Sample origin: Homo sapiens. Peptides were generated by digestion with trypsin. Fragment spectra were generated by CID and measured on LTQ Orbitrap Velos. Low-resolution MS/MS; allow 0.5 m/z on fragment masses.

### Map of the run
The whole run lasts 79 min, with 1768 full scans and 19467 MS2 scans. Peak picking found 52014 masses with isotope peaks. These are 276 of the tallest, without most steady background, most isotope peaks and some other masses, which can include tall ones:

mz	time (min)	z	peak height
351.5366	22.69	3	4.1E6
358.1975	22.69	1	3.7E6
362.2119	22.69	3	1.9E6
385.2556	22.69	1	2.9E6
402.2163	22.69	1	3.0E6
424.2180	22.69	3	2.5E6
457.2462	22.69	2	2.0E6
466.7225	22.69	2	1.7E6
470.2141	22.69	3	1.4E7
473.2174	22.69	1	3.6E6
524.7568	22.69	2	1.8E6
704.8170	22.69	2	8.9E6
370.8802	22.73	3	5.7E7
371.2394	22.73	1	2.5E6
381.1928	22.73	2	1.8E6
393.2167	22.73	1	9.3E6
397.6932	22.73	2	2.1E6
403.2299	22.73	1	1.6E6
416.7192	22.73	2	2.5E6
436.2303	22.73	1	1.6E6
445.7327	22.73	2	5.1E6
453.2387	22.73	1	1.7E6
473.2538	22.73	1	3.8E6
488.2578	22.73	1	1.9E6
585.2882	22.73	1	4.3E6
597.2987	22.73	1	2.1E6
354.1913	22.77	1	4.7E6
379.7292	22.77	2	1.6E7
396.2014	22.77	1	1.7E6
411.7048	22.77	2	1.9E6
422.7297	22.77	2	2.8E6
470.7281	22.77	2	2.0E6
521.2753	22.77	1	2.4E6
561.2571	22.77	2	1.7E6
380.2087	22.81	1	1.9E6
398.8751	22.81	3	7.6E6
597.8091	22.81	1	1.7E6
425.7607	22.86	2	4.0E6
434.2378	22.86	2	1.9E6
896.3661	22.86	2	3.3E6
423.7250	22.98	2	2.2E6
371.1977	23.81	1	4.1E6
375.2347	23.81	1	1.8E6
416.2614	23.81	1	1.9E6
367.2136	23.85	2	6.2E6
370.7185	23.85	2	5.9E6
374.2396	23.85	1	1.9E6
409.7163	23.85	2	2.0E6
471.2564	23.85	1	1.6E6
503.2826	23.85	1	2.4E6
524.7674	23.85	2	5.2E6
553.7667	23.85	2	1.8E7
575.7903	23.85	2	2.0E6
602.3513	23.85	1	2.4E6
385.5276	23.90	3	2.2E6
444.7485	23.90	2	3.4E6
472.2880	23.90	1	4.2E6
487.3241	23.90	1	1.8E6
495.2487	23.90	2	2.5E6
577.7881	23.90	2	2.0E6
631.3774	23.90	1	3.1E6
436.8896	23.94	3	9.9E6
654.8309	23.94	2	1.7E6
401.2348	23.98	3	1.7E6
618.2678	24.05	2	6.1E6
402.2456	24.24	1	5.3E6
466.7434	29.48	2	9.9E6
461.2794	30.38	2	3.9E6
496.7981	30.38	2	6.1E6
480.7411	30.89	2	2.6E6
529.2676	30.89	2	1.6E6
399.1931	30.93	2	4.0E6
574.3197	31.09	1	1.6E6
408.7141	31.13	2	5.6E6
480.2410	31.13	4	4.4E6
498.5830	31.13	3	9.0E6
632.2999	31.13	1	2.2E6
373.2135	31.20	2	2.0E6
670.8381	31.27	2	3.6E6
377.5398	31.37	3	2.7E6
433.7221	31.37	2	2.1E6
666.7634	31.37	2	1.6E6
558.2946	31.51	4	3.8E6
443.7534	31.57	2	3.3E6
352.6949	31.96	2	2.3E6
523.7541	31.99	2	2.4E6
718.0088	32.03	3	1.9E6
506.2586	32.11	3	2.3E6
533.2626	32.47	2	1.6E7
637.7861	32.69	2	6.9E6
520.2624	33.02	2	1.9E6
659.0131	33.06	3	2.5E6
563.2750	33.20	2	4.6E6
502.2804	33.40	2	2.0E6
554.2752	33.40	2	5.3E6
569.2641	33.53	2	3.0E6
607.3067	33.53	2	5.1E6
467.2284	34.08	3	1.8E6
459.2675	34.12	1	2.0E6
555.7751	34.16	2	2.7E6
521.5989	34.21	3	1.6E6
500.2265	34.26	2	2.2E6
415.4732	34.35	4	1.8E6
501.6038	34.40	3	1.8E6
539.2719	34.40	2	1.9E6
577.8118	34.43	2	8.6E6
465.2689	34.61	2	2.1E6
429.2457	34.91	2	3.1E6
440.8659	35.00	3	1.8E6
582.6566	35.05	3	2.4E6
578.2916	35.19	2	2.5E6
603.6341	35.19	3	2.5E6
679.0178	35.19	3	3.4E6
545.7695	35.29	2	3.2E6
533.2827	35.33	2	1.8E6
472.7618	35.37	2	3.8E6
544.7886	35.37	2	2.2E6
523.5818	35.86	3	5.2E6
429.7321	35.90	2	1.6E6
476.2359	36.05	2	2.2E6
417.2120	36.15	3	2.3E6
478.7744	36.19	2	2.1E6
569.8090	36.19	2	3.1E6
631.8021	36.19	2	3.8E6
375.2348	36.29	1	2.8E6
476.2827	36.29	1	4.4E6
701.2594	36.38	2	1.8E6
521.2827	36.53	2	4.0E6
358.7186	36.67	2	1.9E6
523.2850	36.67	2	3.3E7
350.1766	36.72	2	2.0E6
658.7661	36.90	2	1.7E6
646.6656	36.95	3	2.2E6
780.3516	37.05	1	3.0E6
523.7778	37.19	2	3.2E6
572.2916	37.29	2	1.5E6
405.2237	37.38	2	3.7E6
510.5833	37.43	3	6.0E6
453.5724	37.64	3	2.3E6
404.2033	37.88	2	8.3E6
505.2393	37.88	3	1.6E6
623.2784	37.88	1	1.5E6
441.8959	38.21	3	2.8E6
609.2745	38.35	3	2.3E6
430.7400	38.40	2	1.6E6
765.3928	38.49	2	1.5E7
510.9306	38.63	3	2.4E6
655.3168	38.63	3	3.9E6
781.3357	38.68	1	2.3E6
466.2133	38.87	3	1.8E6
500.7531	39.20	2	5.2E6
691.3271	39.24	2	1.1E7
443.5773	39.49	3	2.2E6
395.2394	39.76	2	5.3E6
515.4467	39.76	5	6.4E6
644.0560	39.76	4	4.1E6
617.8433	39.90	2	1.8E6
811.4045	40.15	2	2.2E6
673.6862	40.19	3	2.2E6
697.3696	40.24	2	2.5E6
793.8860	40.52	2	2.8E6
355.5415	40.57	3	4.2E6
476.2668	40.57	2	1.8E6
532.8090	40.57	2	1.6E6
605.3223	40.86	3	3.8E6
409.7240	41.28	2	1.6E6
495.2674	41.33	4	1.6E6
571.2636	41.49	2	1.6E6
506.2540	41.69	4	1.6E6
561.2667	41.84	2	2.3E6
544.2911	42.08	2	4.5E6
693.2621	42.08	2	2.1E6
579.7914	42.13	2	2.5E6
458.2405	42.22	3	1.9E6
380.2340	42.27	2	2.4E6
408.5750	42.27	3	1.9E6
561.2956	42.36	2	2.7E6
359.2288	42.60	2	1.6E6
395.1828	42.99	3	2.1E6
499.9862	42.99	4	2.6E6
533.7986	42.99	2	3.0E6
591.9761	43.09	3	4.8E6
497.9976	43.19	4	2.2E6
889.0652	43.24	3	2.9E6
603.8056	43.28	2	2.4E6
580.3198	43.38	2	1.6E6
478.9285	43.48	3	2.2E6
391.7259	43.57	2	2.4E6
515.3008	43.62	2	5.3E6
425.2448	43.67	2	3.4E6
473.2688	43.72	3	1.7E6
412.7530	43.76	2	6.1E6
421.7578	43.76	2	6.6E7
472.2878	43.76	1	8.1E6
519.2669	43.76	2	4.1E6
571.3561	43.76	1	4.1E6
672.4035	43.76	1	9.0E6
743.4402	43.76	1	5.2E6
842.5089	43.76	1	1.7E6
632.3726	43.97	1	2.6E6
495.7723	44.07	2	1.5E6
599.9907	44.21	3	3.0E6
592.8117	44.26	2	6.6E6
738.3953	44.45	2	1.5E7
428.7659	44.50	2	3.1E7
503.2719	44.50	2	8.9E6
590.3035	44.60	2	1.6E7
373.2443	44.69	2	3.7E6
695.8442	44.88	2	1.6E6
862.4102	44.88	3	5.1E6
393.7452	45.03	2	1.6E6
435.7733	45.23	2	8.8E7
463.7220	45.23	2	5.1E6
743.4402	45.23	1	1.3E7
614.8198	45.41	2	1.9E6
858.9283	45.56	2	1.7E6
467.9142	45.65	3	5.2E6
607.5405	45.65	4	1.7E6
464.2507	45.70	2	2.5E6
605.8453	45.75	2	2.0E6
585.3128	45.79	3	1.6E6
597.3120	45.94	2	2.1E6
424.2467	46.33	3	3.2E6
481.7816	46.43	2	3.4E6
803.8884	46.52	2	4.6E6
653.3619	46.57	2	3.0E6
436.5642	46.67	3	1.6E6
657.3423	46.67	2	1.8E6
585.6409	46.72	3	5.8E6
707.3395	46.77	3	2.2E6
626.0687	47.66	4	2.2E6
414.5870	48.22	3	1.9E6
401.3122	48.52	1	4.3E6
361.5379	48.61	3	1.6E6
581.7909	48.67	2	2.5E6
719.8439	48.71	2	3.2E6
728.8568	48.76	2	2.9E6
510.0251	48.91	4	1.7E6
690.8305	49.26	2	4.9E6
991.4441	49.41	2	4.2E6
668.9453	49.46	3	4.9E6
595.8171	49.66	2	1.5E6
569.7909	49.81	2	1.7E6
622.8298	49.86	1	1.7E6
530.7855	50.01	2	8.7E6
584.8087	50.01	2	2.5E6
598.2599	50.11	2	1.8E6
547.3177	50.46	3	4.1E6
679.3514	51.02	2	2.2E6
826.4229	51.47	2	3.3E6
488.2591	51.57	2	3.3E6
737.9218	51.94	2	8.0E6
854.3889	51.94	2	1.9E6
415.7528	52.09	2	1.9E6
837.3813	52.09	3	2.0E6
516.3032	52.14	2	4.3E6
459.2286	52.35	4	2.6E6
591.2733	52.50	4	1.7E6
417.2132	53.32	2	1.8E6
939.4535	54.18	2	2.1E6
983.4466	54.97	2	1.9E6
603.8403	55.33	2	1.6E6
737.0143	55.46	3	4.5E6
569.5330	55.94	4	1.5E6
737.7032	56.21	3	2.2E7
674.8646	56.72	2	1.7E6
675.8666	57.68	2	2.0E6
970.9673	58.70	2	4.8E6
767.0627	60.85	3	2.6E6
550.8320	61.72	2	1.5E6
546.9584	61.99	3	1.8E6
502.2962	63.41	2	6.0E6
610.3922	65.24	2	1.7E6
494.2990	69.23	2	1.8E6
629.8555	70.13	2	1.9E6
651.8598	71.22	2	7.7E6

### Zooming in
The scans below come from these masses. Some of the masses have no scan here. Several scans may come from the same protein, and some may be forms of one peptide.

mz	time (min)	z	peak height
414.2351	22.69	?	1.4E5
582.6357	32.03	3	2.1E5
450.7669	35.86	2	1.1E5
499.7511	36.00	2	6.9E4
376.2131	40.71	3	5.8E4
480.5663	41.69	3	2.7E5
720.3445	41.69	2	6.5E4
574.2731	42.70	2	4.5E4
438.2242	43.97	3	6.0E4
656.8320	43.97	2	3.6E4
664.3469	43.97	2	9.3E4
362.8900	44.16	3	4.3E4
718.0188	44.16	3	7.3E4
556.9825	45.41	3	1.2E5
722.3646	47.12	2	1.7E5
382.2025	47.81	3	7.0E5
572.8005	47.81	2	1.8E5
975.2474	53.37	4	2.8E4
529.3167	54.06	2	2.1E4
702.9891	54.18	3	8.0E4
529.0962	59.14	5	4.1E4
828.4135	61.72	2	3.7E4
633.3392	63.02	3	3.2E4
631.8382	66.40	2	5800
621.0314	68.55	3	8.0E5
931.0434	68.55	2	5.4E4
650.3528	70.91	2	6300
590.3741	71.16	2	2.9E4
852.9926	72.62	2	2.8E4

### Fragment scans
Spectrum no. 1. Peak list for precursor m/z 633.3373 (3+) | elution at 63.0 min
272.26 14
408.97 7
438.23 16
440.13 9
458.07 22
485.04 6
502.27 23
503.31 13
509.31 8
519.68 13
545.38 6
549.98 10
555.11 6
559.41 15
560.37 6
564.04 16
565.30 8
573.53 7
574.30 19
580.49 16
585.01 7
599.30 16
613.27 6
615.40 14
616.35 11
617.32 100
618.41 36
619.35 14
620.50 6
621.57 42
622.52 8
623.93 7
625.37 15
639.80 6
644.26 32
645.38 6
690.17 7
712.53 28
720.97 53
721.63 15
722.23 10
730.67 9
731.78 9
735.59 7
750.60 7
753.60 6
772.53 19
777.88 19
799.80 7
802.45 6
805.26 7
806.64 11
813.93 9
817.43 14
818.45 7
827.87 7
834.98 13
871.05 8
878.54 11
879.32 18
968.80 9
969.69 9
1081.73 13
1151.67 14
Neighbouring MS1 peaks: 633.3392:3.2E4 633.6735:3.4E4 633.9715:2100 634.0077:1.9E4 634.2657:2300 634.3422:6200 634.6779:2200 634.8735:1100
Leading candidate: AASDIWKPVLSIDTEPR
Estimated confidence: 0.99
Labelled peaks:
* 272.26 = y2
* 458.07 = b5
* 485.04 = b9^2+
* 502.27 = y4
* 564.04 = y10^2+
* 585.01 = b11^2+
* 599.30 = y5-18
* 617.32 = y5
* 618.41 = y5 iso1
* 644.26 = b6
* 645.38 = b6 iso1
* 720.97 = y12^2+
* 772.53 = b7
* 777.88 = y13^2+
* 813.93 = b15^2+
* 817.43 = y7
* 818.45 = y7 iso1
* 834.98 = y14^2+
* 878.54 = y15^2+
* 1081.73 = b10

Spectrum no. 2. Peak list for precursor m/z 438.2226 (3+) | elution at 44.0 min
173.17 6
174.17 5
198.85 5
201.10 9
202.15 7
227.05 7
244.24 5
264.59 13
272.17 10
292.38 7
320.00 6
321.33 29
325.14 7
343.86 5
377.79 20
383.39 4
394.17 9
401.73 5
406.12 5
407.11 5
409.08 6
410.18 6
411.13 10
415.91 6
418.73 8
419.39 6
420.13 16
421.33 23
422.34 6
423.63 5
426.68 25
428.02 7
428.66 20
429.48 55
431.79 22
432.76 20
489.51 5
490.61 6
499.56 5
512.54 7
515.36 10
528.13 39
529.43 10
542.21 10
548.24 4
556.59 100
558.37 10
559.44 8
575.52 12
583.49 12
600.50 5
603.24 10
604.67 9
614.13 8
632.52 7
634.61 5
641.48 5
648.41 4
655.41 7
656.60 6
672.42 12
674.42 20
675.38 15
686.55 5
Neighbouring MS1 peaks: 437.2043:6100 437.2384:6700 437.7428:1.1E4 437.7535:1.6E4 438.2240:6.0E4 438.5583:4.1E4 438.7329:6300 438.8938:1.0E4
Leading candidate: SNDELLLPHM[Oxidation]K
Estimated confidence: 0.90
Labelled peaks:
* 264.59 = y4^2+
* 321.33 = y5^2+
* 377.79 = y6^2+
* 528.13 = y4
* 556.59 = y9^2+
* 641.48 = y5
* 672.42 = b6

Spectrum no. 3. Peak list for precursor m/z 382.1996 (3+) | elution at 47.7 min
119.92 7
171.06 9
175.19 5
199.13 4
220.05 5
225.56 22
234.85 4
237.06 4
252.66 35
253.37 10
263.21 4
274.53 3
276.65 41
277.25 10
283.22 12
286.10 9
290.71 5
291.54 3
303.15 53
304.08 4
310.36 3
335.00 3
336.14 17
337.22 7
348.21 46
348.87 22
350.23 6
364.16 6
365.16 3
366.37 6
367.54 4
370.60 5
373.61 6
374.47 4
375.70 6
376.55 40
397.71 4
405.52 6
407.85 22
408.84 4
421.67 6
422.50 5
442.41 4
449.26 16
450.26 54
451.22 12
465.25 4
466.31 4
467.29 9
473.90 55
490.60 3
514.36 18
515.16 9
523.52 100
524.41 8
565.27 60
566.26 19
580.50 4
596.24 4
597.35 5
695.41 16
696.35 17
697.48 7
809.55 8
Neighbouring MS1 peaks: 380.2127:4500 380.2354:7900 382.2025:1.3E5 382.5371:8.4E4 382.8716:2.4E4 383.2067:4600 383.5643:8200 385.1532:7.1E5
Leading candidate: VVHIMDFQR
Estimated confidence: 0.99
Labelled peaks:
* 171.06 = a2
* 175.19 = y1
* 199.13 = b2
* 225.56 = b4^2+ or y3^2+
* 283.22 = y4^2+
* 286.10 = y2-17
* 290.71 = b5^2+
* 303.15 = y2
* 336.14 = b3
* 348.21 = b6^2+
* 348.87 = y5^2+
* 376.55 = precursor-18^3+
* 421.67 = b7^2+
* 449.26 = b4
* 450.26 = y3
* 451.22 = y3 iso1
* 473.90 = y7^2+
* 514.36 = y8-18^2+
* 523.52 = y8^2+
* 565.27 = y4
* 566.26 = y4 iso1
* 695.41 = b6
* 696.35 = y5
* 697.48 = y5 iso1

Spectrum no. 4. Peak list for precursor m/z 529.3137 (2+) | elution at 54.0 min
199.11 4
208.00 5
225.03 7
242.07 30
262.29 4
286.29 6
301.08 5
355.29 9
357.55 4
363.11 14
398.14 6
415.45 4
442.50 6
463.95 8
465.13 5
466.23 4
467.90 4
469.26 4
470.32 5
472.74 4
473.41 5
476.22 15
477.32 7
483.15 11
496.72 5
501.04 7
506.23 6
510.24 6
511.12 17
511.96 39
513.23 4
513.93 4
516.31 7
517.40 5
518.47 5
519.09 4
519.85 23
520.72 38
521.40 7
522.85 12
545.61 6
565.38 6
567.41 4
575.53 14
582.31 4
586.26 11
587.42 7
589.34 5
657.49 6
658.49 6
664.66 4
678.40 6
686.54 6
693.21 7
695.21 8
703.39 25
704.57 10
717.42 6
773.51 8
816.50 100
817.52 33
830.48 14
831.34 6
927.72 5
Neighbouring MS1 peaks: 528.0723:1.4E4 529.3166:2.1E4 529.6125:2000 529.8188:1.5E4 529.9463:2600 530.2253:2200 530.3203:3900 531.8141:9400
Leading candidate: LQLQVLTDK
Estimated confidence: 0.99
Labelled peaks:
* 225.03 = b2-17
* 242.07 = b2
* 262.29 = y2
* 355.29 = b3
* 363.11 = y3
* 476.22 = y4
* 483.15 = b4
* 520.72 = precursor-18^2+
* 565.38 = b5-17
* 575.53 = y5
* 582.31 = b5
* 678.40 = b6-17
* 703.39 = y6
* 704.57 = y6 iso1
* 816.50 = y7
* 817.52 = y7 iso1

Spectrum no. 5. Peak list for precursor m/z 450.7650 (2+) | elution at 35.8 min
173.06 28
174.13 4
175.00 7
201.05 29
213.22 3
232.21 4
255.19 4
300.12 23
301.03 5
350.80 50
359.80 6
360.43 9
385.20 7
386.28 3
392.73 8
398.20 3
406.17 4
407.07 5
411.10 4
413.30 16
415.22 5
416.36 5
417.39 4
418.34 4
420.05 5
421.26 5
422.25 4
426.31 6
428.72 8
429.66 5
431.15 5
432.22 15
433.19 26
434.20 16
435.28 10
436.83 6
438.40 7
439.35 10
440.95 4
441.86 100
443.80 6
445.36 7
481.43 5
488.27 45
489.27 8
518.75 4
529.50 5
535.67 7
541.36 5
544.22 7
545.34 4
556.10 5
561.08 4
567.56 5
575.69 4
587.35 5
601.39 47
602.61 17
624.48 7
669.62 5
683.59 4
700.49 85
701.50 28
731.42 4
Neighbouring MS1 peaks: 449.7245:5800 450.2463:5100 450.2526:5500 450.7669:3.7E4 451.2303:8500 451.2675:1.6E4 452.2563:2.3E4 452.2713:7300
Leading candidate: SIVIQQGR
Estimated confidence: 0.99
Labelled peaks:
* 173.06 = a2
* 175.00 = y1
* 201.05 = b2
* 232.21 = y2
* 300.12 = b3
* 350.80 = y6^2+
* 360.43 = y3
* 413.30 = b4
* 441.86 = precursor-18^2+
* 488.27 = y4
* 489.27 = y4 iso1
* 541.36 = b5
* 601.39 = y5
* 700.49 = y6
* 701.50 = y6 iso1

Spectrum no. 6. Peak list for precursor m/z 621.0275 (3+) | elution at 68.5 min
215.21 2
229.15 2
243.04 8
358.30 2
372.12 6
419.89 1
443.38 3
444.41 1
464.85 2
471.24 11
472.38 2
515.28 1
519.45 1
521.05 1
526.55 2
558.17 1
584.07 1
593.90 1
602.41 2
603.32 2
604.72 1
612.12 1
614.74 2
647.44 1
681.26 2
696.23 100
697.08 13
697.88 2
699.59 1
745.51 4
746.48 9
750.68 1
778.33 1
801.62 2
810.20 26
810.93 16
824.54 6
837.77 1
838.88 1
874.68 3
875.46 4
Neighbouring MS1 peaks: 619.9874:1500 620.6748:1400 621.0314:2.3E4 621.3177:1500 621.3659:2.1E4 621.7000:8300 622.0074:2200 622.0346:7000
Leading candidate: IEEVPELTLPIIKPNR
Estimated confidence: 0.99
Labelled peaks:
* 215.21 = a2
* 243.04 = b2
* 372.12 = b3
* 471.24 = b4
* 472.38 = b4 iso1
* 526.55 = y9^2+
* 696.23 = y12^2+
* 745.51 = y13^2+
* 810.20 = b7 or y14^2+
* 874.68 = y15^2+

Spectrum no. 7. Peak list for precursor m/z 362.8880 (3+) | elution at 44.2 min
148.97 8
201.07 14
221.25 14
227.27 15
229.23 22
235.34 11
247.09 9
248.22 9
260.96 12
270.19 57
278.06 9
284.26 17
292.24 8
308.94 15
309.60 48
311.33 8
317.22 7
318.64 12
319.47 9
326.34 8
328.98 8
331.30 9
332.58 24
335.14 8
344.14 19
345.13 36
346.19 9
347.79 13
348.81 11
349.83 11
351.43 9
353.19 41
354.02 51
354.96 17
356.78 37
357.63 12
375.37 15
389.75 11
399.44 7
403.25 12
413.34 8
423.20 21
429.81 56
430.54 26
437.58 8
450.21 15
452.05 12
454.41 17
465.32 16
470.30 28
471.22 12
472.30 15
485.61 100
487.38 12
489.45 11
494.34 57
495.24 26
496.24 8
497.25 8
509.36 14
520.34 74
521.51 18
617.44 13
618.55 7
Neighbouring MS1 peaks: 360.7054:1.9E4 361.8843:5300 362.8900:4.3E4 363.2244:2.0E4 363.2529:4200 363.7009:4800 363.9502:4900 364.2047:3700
Leading candidate: VEKLPPLYK
Estimated confidence: 0.99
Labelled peaks:
* 229.23 = b2
* 260.96 = y4^2+
* 284.26 = b5^2+
* 309.60 = y5^2+
* 423.20 = y3
* 429.81 = y7^2+
* 470.30 = b4
* 471.22 = b4 iso1
* 494.34 = y8^2+
* 520.34 = y4
* 521.51 = y4 iso1
* 617.44 = y5

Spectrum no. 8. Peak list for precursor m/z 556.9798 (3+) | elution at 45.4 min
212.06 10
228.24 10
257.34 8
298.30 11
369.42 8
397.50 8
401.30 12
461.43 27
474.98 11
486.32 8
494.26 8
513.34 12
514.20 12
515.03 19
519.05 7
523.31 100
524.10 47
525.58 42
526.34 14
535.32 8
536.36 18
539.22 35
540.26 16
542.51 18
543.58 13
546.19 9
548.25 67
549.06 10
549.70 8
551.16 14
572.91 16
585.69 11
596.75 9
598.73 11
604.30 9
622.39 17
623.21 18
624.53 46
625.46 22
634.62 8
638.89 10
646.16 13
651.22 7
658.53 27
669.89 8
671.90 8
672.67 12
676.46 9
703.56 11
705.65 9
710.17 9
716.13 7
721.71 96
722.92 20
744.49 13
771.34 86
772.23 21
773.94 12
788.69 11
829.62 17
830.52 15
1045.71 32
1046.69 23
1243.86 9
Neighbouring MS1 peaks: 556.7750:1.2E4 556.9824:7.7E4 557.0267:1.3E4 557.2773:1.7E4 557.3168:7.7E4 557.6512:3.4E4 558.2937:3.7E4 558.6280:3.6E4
Leading candidate: KVVVVVPNEEDWKK
Estimated confidence: 0.99
Labelled peaks:
* 228.24 = b2
* 257.34 = y2-18
* 461.43 = y3
* 474.98 = y7^2+
* 523.31 = y8^2+
* 525.58 = b5
* 551.16 = precursor-18^3+
* 572.91 = y9^2+
* 622.39 = y10^2+
* 624.53 = b6
* 625.46 = b6 iso1
* 671.90 = y11^2+
* 705.65 = y5
* 721.71 = b7 or y12^2+
* 771.34 = y13^2+
* 1045.71 = y8
* 1046.69 = y8 iso1
* 1243.86 = y10

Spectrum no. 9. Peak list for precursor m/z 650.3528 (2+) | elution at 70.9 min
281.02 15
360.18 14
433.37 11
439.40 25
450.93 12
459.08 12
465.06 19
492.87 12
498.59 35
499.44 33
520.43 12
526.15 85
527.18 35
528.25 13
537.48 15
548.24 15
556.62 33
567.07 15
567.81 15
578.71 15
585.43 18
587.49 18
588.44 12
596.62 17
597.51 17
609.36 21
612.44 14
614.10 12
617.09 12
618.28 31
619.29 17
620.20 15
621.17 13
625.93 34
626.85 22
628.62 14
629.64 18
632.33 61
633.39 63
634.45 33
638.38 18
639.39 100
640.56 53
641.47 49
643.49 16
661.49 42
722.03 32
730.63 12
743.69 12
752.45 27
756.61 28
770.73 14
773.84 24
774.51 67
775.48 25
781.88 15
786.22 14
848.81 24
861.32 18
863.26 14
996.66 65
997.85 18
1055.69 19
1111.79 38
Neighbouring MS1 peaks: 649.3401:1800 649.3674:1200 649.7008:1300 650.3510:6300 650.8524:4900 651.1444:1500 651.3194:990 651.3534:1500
Leading candidate: TSDPFILSGHIL
Estimated confidence: 0.90
Labelled peaks:
* 439.40 = y4
* 520.43 = a5
* 526.15 = y5
* 527.18 = y5 iso1
* 548.24 = b5
* 556.62 = y10^2+
* 639.39 = y6
* 640.56 = y6 iso1
* 643.49 = b6-18
* 661.49 = b6
* 752.45 = y7
* 756.61 = b7-18
* 774.51 = b7
* 775.48 = b7 iso1
* 861.32 = b8
* 996.66 = y9
* 997.85 = y9 iso1
* 1055.69 = b10
* 1111.79 = y10

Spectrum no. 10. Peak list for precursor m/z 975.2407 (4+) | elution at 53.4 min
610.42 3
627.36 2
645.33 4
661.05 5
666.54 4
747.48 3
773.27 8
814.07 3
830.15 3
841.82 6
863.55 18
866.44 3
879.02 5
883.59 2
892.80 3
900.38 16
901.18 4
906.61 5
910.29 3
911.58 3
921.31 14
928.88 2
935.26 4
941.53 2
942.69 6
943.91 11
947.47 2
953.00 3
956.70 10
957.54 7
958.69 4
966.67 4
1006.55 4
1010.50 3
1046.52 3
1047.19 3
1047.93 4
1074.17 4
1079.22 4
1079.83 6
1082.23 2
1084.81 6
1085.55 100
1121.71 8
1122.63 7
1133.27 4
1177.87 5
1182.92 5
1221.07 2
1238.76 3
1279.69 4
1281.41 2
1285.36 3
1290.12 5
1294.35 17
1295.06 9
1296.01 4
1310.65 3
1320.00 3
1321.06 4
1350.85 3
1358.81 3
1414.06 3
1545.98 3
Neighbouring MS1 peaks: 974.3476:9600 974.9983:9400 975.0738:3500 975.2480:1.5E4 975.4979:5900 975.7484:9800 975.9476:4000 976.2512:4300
Leading candidate: GQDSEQPQAQLQPEAQLHAPAQPQPQ[Deamidated]LQLQLQSHK
Estimated confidence: 0.15
Alternatives: GQDSEQPQAQLQPEAQLHAPAQPQPQLQ[Deamidated]LQLQSHK 0.15; GQDSEQPQAQLQPEAQLHAPAQPQPQLQLQLQ[Deamidated]SHK 0.15; GQDSEQPQAQLQPEAQLHAPAQPQPQLQLQ[Deamidated]LQSHK 0.15
Positional isomers that this scan does not fully resolve.
Labelled peaks, assuming the first:
* 645.33 = b6
* 773.27 = y13^2+
* 863.55 = y23^3+
* 900.38 = y24-18^3+
* 921.31 = y16^2+
* 941.53 = b9
* 943.91 = y25^3+
* 956.70 = y17^2+
* 1082.23 = y19^2+
* 1085.55 = y29^3+
* 1294.35 = y23^2+
* 1310.65 = b12
* 1358.81 = y24^2+
* 1545.98 = y13

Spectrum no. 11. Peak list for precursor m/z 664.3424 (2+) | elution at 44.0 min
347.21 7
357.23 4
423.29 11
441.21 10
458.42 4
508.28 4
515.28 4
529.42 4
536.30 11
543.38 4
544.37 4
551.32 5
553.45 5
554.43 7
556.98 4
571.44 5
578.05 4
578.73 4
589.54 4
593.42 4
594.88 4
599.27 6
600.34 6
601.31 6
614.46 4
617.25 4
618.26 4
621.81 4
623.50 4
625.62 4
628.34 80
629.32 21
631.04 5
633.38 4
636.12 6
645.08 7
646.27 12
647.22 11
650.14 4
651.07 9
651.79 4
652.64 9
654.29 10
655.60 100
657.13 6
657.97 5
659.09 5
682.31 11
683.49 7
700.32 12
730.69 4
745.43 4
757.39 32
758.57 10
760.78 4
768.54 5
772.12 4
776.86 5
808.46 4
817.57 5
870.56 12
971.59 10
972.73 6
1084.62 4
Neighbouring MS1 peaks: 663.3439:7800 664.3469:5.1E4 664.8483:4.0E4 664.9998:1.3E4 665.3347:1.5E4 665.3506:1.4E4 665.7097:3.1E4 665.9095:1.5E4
Leading candidate: QDITLEPSPTAR
Estimated confidence: 0.99
Labelled peaks:
* 347.21 = y3
* 357.23 = b3
* 441.21 = b4-17
* 571.44 = b5
* 600.34 = y11^2+
* 628.34 = y6
* 629.32 = y6 iso1
* 655.60 = precursor-18^2+
* 682.31 = b6-18
* 700.32 = b6
* 757.39 = y7
* 758.57 = y7 iso1
* 870.56 = y8
* 971.59 = y9
* 972.73 = y9 iso1
* 1084.62 = y10

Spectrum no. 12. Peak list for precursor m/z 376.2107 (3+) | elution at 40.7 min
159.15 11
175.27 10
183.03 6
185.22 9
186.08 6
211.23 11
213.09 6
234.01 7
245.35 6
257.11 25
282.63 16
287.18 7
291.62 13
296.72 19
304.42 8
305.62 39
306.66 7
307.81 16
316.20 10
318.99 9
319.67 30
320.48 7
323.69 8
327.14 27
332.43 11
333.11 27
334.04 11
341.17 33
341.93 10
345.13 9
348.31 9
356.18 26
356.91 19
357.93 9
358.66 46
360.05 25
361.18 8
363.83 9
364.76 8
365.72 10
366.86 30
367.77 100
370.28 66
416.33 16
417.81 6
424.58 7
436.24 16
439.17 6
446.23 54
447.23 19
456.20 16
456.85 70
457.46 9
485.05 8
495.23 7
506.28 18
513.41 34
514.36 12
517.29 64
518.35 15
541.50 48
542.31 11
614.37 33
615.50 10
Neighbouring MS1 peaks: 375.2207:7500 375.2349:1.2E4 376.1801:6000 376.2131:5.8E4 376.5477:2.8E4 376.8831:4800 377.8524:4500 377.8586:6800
Leading candidate: TGKEPPAIWK
Estimated confidence: 0.99
Labelled peaks:
* 257.11 = b5^2+
* 287.18 = b3
* 305.62 = b6^2+
* 307.81 = y5^2+
* 316.20 = y2-17
* 333.11 = y2
* 341.17 = b7^2+
* 356.18 = y6^2+
* 370.28 = precursor-18^3+
* 416.33 = b4
* 446.23 = y3
* 447.23 = y3 iso1
* 485.05 = y8^2+
* 495.23 = b5-18
* 513.41 = y9^2+
* 517.29 = y4
* 518.35 = y4 iso1
* 614.37 = y5
* 615.50 = y5 iso1

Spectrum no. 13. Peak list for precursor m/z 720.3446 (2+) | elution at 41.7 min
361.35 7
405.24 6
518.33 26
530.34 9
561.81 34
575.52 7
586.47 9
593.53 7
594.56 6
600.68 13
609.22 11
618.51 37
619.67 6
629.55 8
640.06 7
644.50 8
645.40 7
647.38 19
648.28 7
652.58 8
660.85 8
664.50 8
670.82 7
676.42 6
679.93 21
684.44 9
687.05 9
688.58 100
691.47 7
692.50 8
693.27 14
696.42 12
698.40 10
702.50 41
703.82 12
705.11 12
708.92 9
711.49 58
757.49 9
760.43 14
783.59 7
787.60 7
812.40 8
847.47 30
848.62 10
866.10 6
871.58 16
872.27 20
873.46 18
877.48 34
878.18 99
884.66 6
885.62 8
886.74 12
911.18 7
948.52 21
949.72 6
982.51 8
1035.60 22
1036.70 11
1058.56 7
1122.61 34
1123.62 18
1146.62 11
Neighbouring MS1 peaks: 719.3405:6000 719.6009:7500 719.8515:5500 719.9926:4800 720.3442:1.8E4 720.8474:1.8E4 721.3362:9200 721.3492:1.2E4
Leading candidate: GFISSTSLESHM[Oxidation]K
Estimated confidence: 0.99
Labelled peaks:
* 405.24 = b4
* 518.33 = y4
* 561.81 = y10^2+
* 618.51 = y11^2+
* 647.38 = y5
* 648.28 = y5 iso1
* 711.49 = precursor-18^2+
* 760.43 = y6
* 847.47 = y7
* 848.62 = y7 iso1
* 948.52 = y8
* 1035.60 = y9
* 1036.70 = y9 iso1
* 1122.61 = y10
* 1123.62 = y10 iso1
* 1146.62 = b11

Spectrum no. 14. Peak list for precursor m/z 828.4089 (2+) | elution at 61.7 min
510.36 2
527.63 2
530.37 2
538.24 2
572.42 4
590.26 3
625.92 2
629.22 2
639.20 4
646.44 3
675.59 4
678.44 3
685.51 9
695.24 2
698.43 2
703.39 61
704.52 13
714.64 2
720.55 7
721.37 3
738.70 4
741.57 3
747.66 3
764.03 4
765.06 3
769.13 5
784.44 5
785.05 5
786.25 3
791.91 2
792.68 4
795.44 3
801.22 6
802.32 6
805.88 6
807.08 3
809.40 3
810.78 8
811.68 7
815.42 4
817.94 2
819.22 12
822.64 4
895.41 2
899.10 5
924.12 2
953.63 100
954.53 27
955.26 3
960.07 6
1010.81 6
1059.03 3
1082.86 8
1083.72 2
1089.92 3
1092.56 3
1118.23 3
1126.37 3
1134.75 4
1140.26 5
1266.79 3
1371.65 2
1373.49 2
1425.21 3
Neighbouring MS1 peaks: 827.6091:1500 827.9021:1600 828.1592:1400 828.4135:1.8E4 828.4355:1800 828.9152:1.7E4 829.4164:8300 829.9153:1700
Leading candidate: LM[Oxidation]EALEPPLEEQQI
Estimated confidence: 0.85
Labelled peaks:
* 646.44 = y5
* 675.59 = a6
* 685.51 = b6-18
* 703.39 = b6
* 704.52 = b6 iso1
* 741.57 = y6-18
* 819.22 = precursor-18^2+
* 953.63 = y8
* 954.53 = y8 iso1
* 1010.81 = b9
* 1266.79 = y11

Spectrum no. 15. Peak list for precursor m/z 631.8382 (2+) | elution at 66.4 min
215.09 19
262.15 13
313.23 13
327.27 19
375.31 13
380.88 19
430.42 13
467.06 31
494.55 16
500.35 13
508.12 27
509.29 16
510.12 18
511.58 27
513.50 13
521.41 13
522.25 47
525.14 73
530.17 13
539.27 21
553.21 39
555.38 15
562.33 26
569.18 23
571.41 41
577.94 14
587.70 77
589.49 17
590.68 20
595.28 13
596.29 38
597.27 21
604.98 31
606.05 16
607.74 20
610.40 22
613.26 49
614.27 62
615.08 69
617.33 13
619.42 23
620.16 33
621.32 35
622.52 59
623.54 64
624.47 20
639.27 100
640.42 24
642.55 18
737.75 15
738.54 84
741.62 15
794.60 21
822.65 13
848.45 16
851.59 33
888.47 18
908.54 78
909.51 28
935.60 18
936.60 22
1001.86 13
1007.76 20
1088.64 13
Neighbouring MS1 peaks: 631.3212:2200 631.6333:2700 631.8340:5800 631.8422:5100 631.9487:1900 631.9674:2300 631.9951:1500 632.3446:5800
Leading candidate: DVLSNLVM[Oxidation]ISR
Estimated confidence: 0.99
Labelled peaks:
* 215.09 = b2
* 262.15 = y2
* 375.31 = y3
* 522.25 = y4
* 525.14 = y9^2+
* 621.32 = y5
* 622.52 = precursor-18^2+
* 848.45 = y7
* 888.47 = b8
* 935.60 = y8
* 1088.64 = b10

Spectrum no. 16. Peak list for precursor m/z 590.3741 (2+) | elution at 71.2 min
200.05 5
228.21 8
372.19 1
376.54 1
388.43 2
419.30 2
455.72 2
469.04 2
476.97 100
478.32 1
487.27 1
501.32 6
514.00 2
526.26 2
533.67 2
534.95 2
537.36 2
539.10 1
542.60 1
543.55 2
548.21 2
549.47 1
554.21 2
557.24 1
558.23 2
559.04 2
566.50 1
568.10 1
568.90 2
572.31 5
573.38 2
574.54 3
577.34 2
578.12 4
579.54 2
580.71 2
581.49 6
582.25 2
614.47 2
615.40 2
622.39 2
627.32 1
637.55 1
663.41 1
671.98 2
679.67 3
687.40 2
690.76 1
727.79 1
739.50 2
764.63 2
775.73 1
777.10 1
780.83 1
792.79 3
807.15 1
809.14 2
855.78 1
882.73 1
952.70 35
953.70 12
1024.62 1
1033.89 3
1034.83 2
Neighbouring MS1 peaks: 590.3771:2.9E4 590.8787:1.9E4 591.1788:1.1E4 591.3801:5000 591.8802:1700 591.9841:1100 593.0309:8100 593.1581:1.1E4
Leading candidate: NLPQILLQLK
Estimated confidence: 0.99
Labelled peaks:
* 228.21 = b2
* 476.97 = y8^2+
* 501.32 = y4
* 533.67 = y9^2+
* 581.49 = precursor-18^2+
* 679.67 = b6
* 792.79 = b7
* 952.70 = y8
* 953.70 = y8 iso1
* 1033.89 = b9
* 1034.83 = b9 iso1

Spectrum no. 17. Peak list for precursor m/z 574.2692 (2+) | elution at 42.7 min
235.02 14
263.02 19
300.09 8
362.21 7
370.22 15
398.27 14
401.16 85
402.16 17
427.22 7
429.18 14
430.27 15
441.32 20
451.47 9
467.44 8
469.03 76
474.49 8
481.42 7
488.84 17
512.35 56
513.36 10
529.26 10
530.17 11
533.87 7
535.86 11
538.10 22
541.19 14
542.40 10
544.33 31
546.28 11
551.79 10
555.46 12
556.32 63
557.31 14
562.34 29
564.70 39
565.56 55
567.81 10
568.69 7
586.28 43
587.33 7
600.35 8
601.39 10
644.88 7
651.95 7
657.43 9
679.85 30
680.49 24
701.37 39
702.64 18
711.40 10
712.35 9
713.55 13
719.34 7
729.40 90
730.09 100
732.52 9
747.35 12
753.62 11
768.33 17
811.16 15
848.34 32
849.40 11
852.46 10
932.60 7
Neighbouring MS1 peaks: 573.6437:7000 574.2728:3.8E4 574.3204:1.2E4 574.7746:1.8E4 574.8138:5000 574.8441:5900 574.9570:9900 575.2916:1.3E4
Leading candidate: EGIFDGQPER
Estimated confidence: 0.99
Labelled peaks:
* 300.09 = b3
* 401.16 = y3
* 402.16 = y3 iso1
* 429.18 = b4-18
* 481.42 = y8^2+
* 529.26 = y4
* 562.34 = b5
* 565.56 = precursor-18^2+
* 586.28 = y5
* 587.33 = y5 iso1
* 701.37 = y6
* 719.34 = a7
* 747.35 = b7
* 848.34 = y7
* 849.40 = y7 iso1

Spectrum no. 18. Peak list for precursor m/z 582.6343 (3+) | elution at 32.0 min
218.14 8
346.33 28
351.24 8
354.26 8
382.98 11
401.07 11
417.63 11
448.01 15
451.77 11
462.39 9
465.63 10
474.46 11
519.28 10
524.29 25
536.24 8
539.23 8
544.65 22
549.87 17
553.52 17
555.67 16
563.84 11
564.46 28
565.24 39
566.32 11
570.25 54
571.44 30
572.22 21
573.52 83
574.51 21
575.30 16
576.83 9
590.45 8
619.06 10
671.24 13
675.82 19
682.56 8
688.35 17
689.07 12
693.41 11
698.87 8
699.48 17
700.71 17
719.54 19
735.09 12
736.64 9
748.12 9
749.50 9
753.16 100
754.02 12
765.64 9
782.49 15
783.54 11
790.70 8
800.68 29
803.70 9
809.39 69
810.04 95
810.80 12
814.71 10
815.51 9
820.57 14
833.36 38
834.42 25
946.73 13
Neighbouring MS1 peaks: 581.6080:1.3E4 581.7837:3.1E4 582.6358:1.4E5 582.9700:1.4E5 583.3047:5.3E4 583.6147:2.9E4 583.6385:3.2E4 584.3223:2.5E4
Leading candidate: KLEAQETLNEEDKAK
Estimated confidence: 0.99
Labelled peaks:
* 218.14 = y2
* 346.33 = y3
* 354.26 = b3-17
* 401.07 = b7^2+
* 417.63 = y7^2+
* 524.29 = y9^2+
* 570.25 = b5 or b10-18^2+
* 576.83 = precursor-18^3+
* 590.45 = y5
* 682.56 = b6-17
* 688.35 = y12^2+
* 699.48 = b6
* 719.54 = y6
* 753.16 = y13^2+
* 809.39 = y14^2+
* 833.36 = y7
* 834.42 = y7 iso1
* 946.73 = y8

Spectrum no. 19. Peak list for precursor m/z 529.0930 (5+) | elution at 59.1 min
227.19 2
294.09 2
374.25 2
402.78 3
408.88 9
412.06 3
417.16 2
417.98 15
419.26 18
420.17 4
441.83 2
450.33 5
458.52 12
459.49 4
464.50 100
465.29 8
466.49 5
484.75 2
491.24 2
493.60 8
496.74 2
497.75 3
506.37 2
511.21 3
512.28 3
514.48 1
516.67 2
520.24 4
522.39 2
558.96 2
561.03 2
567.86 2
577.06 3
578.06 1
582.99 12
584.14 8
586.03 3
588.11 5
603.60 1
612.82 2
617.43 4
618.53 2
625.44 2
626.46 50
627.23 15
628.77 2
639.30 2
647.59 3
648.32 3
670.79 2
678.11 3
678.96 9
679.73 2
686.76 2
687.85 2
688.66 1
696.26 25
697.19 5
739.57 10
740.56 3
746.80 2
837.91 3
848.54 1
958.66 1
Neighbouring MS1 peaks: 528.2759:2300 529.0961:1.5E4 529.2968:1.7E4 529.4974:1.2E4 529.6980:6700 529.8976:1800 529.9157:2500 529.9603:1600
Leading candidate: RHPDM[Oxidation]KIEEVPELTLPIIKPNR
Estimated confidence: 0.99
Labelled peaks:
* 419.26 = y7^2+
* 458.52 = y12-18^3+
* 464.50 = y12^3+
* 512.28 = b8^2+
* 582.99 = y10^2+
* 626.46 = b10^2+
* 647.59 = y11^2+
* 696.26 = y12^2+
* 739.57 = b12^2+

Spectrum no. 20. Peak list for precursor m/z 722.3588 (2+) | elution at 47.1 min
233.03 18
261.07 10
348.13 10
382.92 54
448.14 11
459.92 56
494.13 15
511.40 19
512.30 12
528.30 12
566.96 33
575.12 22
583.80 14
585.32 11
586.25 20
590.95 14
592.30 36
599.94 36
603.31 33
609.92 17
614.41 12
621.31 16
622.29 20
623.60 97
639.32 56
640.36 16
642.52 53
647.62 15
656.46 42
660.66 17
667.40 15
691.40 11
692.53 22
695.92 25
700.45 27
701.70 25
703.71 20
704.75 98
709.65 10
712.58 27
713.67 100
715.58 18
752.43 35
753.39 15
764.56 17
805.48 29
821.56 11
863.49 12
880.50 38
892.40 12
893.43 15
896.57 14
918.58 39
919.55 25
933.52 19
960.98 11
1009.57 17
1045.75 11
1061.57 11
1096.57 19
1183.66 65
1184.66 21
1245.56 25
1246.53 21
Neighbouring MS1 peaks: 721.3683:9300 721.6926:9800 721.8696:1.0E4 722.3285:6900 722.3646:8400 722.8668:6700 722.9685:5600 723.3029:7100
Leading candidate: FISSEQLQQHLN
Estimated confidence: 0.99
Labelled peaks:
* 261.07 = b2
* 348.13 = b3
* 511.40 = y4
* 592.30 = y10^2+
* 599.94 = b10^2+
* 621.31 = y5-18
* 622.29 = y5-17
* 639.32 = y5
* 640.36 = y5 iso1
* 656.46 = b11^2+
* 713.67 = precursor-18^2+
* 752.43 = y6
* 753.39 = y6 iso1
* 805.48 = b7
* 863.49 = y7-17
* 880.50 = y7
* 933.52 = b8
* 1009.57 = y8
* 1061.57 = b9
* 1096.57 = y9
* 1183.66 = y10
* 1184.66 = y10 iso1

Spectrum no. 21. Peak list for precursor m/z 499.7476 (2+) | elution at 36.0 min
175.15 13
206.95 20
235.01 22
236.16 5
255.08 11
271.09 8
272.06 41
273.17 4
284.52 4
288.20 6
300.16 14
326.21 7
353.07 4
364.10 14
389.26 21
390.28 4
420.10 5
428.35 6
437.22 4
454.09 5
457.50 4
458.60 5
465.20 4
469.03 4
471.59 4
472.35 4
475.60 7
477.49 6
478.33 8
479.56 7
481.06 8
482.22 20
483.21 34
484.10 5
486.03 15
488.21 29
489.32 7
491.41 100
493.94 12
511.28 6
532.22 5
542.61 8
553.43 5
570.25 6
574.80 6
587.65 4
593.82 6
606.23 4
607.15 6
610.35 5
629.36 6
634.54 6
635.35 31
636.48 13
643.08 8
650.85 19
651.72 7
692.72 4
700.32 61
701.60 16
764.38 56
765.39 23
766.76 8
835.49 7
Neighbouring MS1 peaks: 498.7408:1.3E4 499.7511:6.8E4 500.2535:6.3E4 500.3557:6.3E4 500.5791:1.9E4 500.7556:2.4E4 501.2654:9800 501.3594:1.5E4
Leading candidate: YAEFVNQK
Estimated confidence: 0.99
Labelled peaks:
* 206.95 = a2
* 235.01 = b2
* 364.10 = b3
* 389.26 = y3
* 390.28 = y3 iso1
* 483.21 = a4
* 488.21 = y4
* 489.32 = y4 iso1
* 511.28 = b4
* 610.35 = b5
* 635.35 = y5
* 636.48 = y5 iso1
* 764.38 = y6
* 765.39 = y6 iso1
* 835.49 = y7

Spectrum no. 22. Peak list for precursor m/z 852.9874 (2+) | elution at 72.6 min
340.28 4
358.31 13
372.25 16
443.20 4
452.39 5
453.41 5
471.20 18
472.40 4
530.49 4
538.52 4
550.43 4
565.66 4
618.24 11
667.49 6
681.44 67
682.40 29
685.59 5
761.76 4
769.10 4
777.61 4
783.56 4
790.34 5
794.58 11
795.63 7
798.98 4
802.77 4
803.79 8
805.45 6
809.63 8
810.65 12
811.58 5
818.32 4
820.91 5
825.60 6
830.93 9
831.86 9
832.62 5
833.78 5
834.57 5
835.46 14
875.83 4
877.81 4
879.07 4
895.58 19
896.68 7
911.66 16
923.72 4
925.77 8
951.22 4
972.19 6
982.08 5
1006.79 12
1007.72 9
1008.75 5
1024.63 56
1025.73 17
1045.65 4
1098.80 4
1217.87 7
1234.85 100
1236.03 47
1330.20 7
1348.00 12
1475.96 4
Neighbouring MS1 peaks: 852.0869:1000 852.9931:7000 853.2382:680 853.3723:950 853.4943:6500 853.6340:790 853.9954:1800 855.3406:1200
Relative to scan 6, the neutral mass is about 156.10 Da lighter. Shared peaks include scan 6's b3. Shifted by that mass, divided by the ion's charge: scan 6's y12^2+ to 618.24 (y11^2+ here), y13^2+ to 667.49 (y12^2+ here).
Leading candidate: IEEVPELTLPIIKPN
Estimated confidence: 0.99
Labelled peaks:
* 340.28 = y3-18
* 358.31 = y3
* 372.25 = b3
* 443.20 = a4
* 471.20 = b4 or y4
* 550.43 = b5-18
* 618.24 = y11^2+
* 667.49 = y12^2+
* 681.44 = y6
* 682.40 = y6 iso1
* 777.61 = y7-17
* 794.58 = y7
* 795.63 = y7 iso1
* 810.65 = b7
* 811.58 = b7 iso1
* 895.58 = y8
* 896.68 = y8 iso1
* 911.66 = b8
* 1006.79 = b9-18
* 1007.72 = b9-18 iso1
* 1024.63 = b9
* 1025.73 = b9 iso1
* 1234.85 = y11
* 1236.03 = y11 iso1
* 1348.00 = b12
* 1475.96 = b13

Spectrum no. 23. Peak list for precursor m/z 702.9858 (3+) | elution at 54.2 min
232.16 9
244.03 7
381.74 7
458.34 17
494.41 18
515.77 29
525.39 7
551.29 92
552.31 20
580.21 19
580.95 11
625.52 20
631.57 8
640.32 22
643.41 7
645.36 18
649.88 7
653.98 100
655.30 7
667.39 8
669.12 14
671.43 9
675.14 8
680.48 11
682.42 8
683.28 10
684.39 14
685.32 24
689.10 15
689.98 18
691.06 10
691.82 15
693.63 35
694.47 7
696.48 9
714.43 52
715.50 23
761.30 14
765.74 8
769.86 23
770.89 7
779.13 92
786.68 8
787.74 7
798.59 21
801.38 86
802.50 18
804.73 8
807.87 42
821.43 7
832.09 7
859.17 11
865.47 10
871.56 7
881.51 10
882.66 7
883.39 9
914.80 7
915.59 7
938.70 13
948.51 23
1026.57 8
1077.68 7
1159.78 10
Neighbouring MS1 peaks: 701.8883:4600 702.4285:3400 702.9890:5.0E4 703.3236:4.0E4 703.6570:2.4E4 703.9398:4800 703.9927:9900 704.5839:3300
Leading candidate: FSRPQLGEDEFSYGFDGR
Estimated confidence: 0.99
Labelled peaks:
* 232.16 = y2
* 458.34 = b8^2+
* 494.41 = y4
* 515.77 = b9^2+
* 551.29 = y5
* 552.31 = y5 iso1
* 580.21 = b10^2+
* 653.98 = b11^2+
* 689.98 = y12^2+
* 714.43 = y6
* 715.50 = y6 iso1
* 779.13 = b13^2+
* 786.68 = b7
* 798.59 = b14-18^2+
* 801.38 = y7
* 802.50 = y7 iso1
* 859.17 = y15^2+
* 915.59 = b8
* 938.70 = b16^2+
* 948.51 = y8
* 1077.68 = y9

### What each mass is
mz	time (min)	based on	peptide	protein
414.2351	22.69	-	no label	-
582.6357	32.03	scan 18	KLEAQETLNEEDKAK	BAZ2A
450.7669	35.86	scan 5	SIVIQQGR	SMARCA5 (or a close relative)
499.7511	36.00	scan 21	YAEFVNQK	PRDM10
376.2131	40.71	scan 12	TGKEPPAIWK	QSER1
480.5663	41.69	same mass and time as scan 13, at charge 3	GFISSTSLESHM[Oxidation]K	PRDM10
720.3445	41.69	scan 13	GFISSTSLESHM[Oxidation]K	PRDM10
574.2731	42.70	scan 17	EGIFDGQPER	BRCA2
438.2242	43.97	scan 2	SNDELLLPHM[Oxidation]K	QSER1
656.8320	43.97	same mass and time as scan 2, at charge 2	SNDELLLPHM[Oxidation]K	QSER1
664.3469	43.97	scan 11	QDITLEPSPTAR	MBD6
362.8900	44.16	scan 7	VEKLPPLYK	QSER1
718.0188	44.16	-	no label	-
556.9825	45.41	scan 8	KVVVVVPNEEDWKK	HNRNPUL2
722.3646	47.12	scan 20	FISSEQLQQHLN	PRDM10
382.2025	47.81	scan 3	VVHIMDFQR	MATR3
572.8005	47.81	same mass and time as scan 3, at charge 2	VVHIMDFQR	MATR3
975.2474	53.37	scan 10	GQDSEQPQAQLQPEAQLHAPAQPQPQ[Deamidated]LQLQLQSHK (only a guess)	BAZ2A, if the peptide is right
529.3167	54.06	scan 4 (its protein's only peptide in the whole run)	LQLQVLTDK	RFWD3 (rests on one peptide)
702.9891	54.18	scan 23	FSRPQLGEDEFSYGFDGR	HNRNPUL2
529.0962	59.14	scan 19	RHPDM[Oxidation]KIEEVPELTLPIIKPNR	PRDM10
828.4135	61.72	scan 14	LM[Oxidation]EALEPPLEEQQI	CHAMP1
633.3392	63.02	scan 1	AASDIWKPVLSIDTEPR	CHAMP1
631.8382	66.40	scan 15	DVLSNLVM[Oxidation]ISR	BRCA2
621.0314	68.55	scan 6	IEEVPELTLPIIKPNR	PRDM10
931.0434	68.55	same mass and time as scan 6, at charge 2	IEEVPELTLPIIKPNR	PRDM10
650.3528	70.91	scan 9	TSDPFILSGHIL	ZNF711
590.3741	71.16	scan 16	NLPQILLQLK	MATR3
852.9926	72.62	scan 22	IEEVPELTLPIIKPN	PRDM10

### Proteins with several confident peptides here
- Scans 1 and 14: 2 peptides of Chromosome alignment-maintaining phosphoprotein 1 (CHAMP1, Q96JM3). These scans cover residues 510-526 and 799-812 of its 812 residues.
- Scans 2, 7 and 12: 3 peptides of Glutamine and serine-rich protein 1 (QSER1, Q2KHR3). These scans cover residues 366-374, 1376-1385 and 1572-1582 of its 1735 residues.
- Scans 3 and 16: 2 peptides of Matrin-3 (MATR3, P43243). These scans cover residues 137-146 and 399-407 of its 847 residues.
- Scans 6, 13, 19, 20, 21 and 22: 6 peptides of PR domain zinc finger protein 10 (PRDM10, Q9NQV6). These scans cover residues 329-336, 364-375, 568-580 and 749-770 of its 1147 residues.
- Scans 8 and 23: 2 peptides of Heterogeneous nuclear ribonucleoprotein U-like protein 2 (HNRNPUL2, Q1KMD3). These scans cover residues 322-339 and 558-571 of its 747 residues.
- Scans 15 and 17: 2 peptides of Breast cancer type 2 susceptibility protein (BRCA2, P51587). These scans cover residues 777-787 and 1695-1704 of its 3418 residues.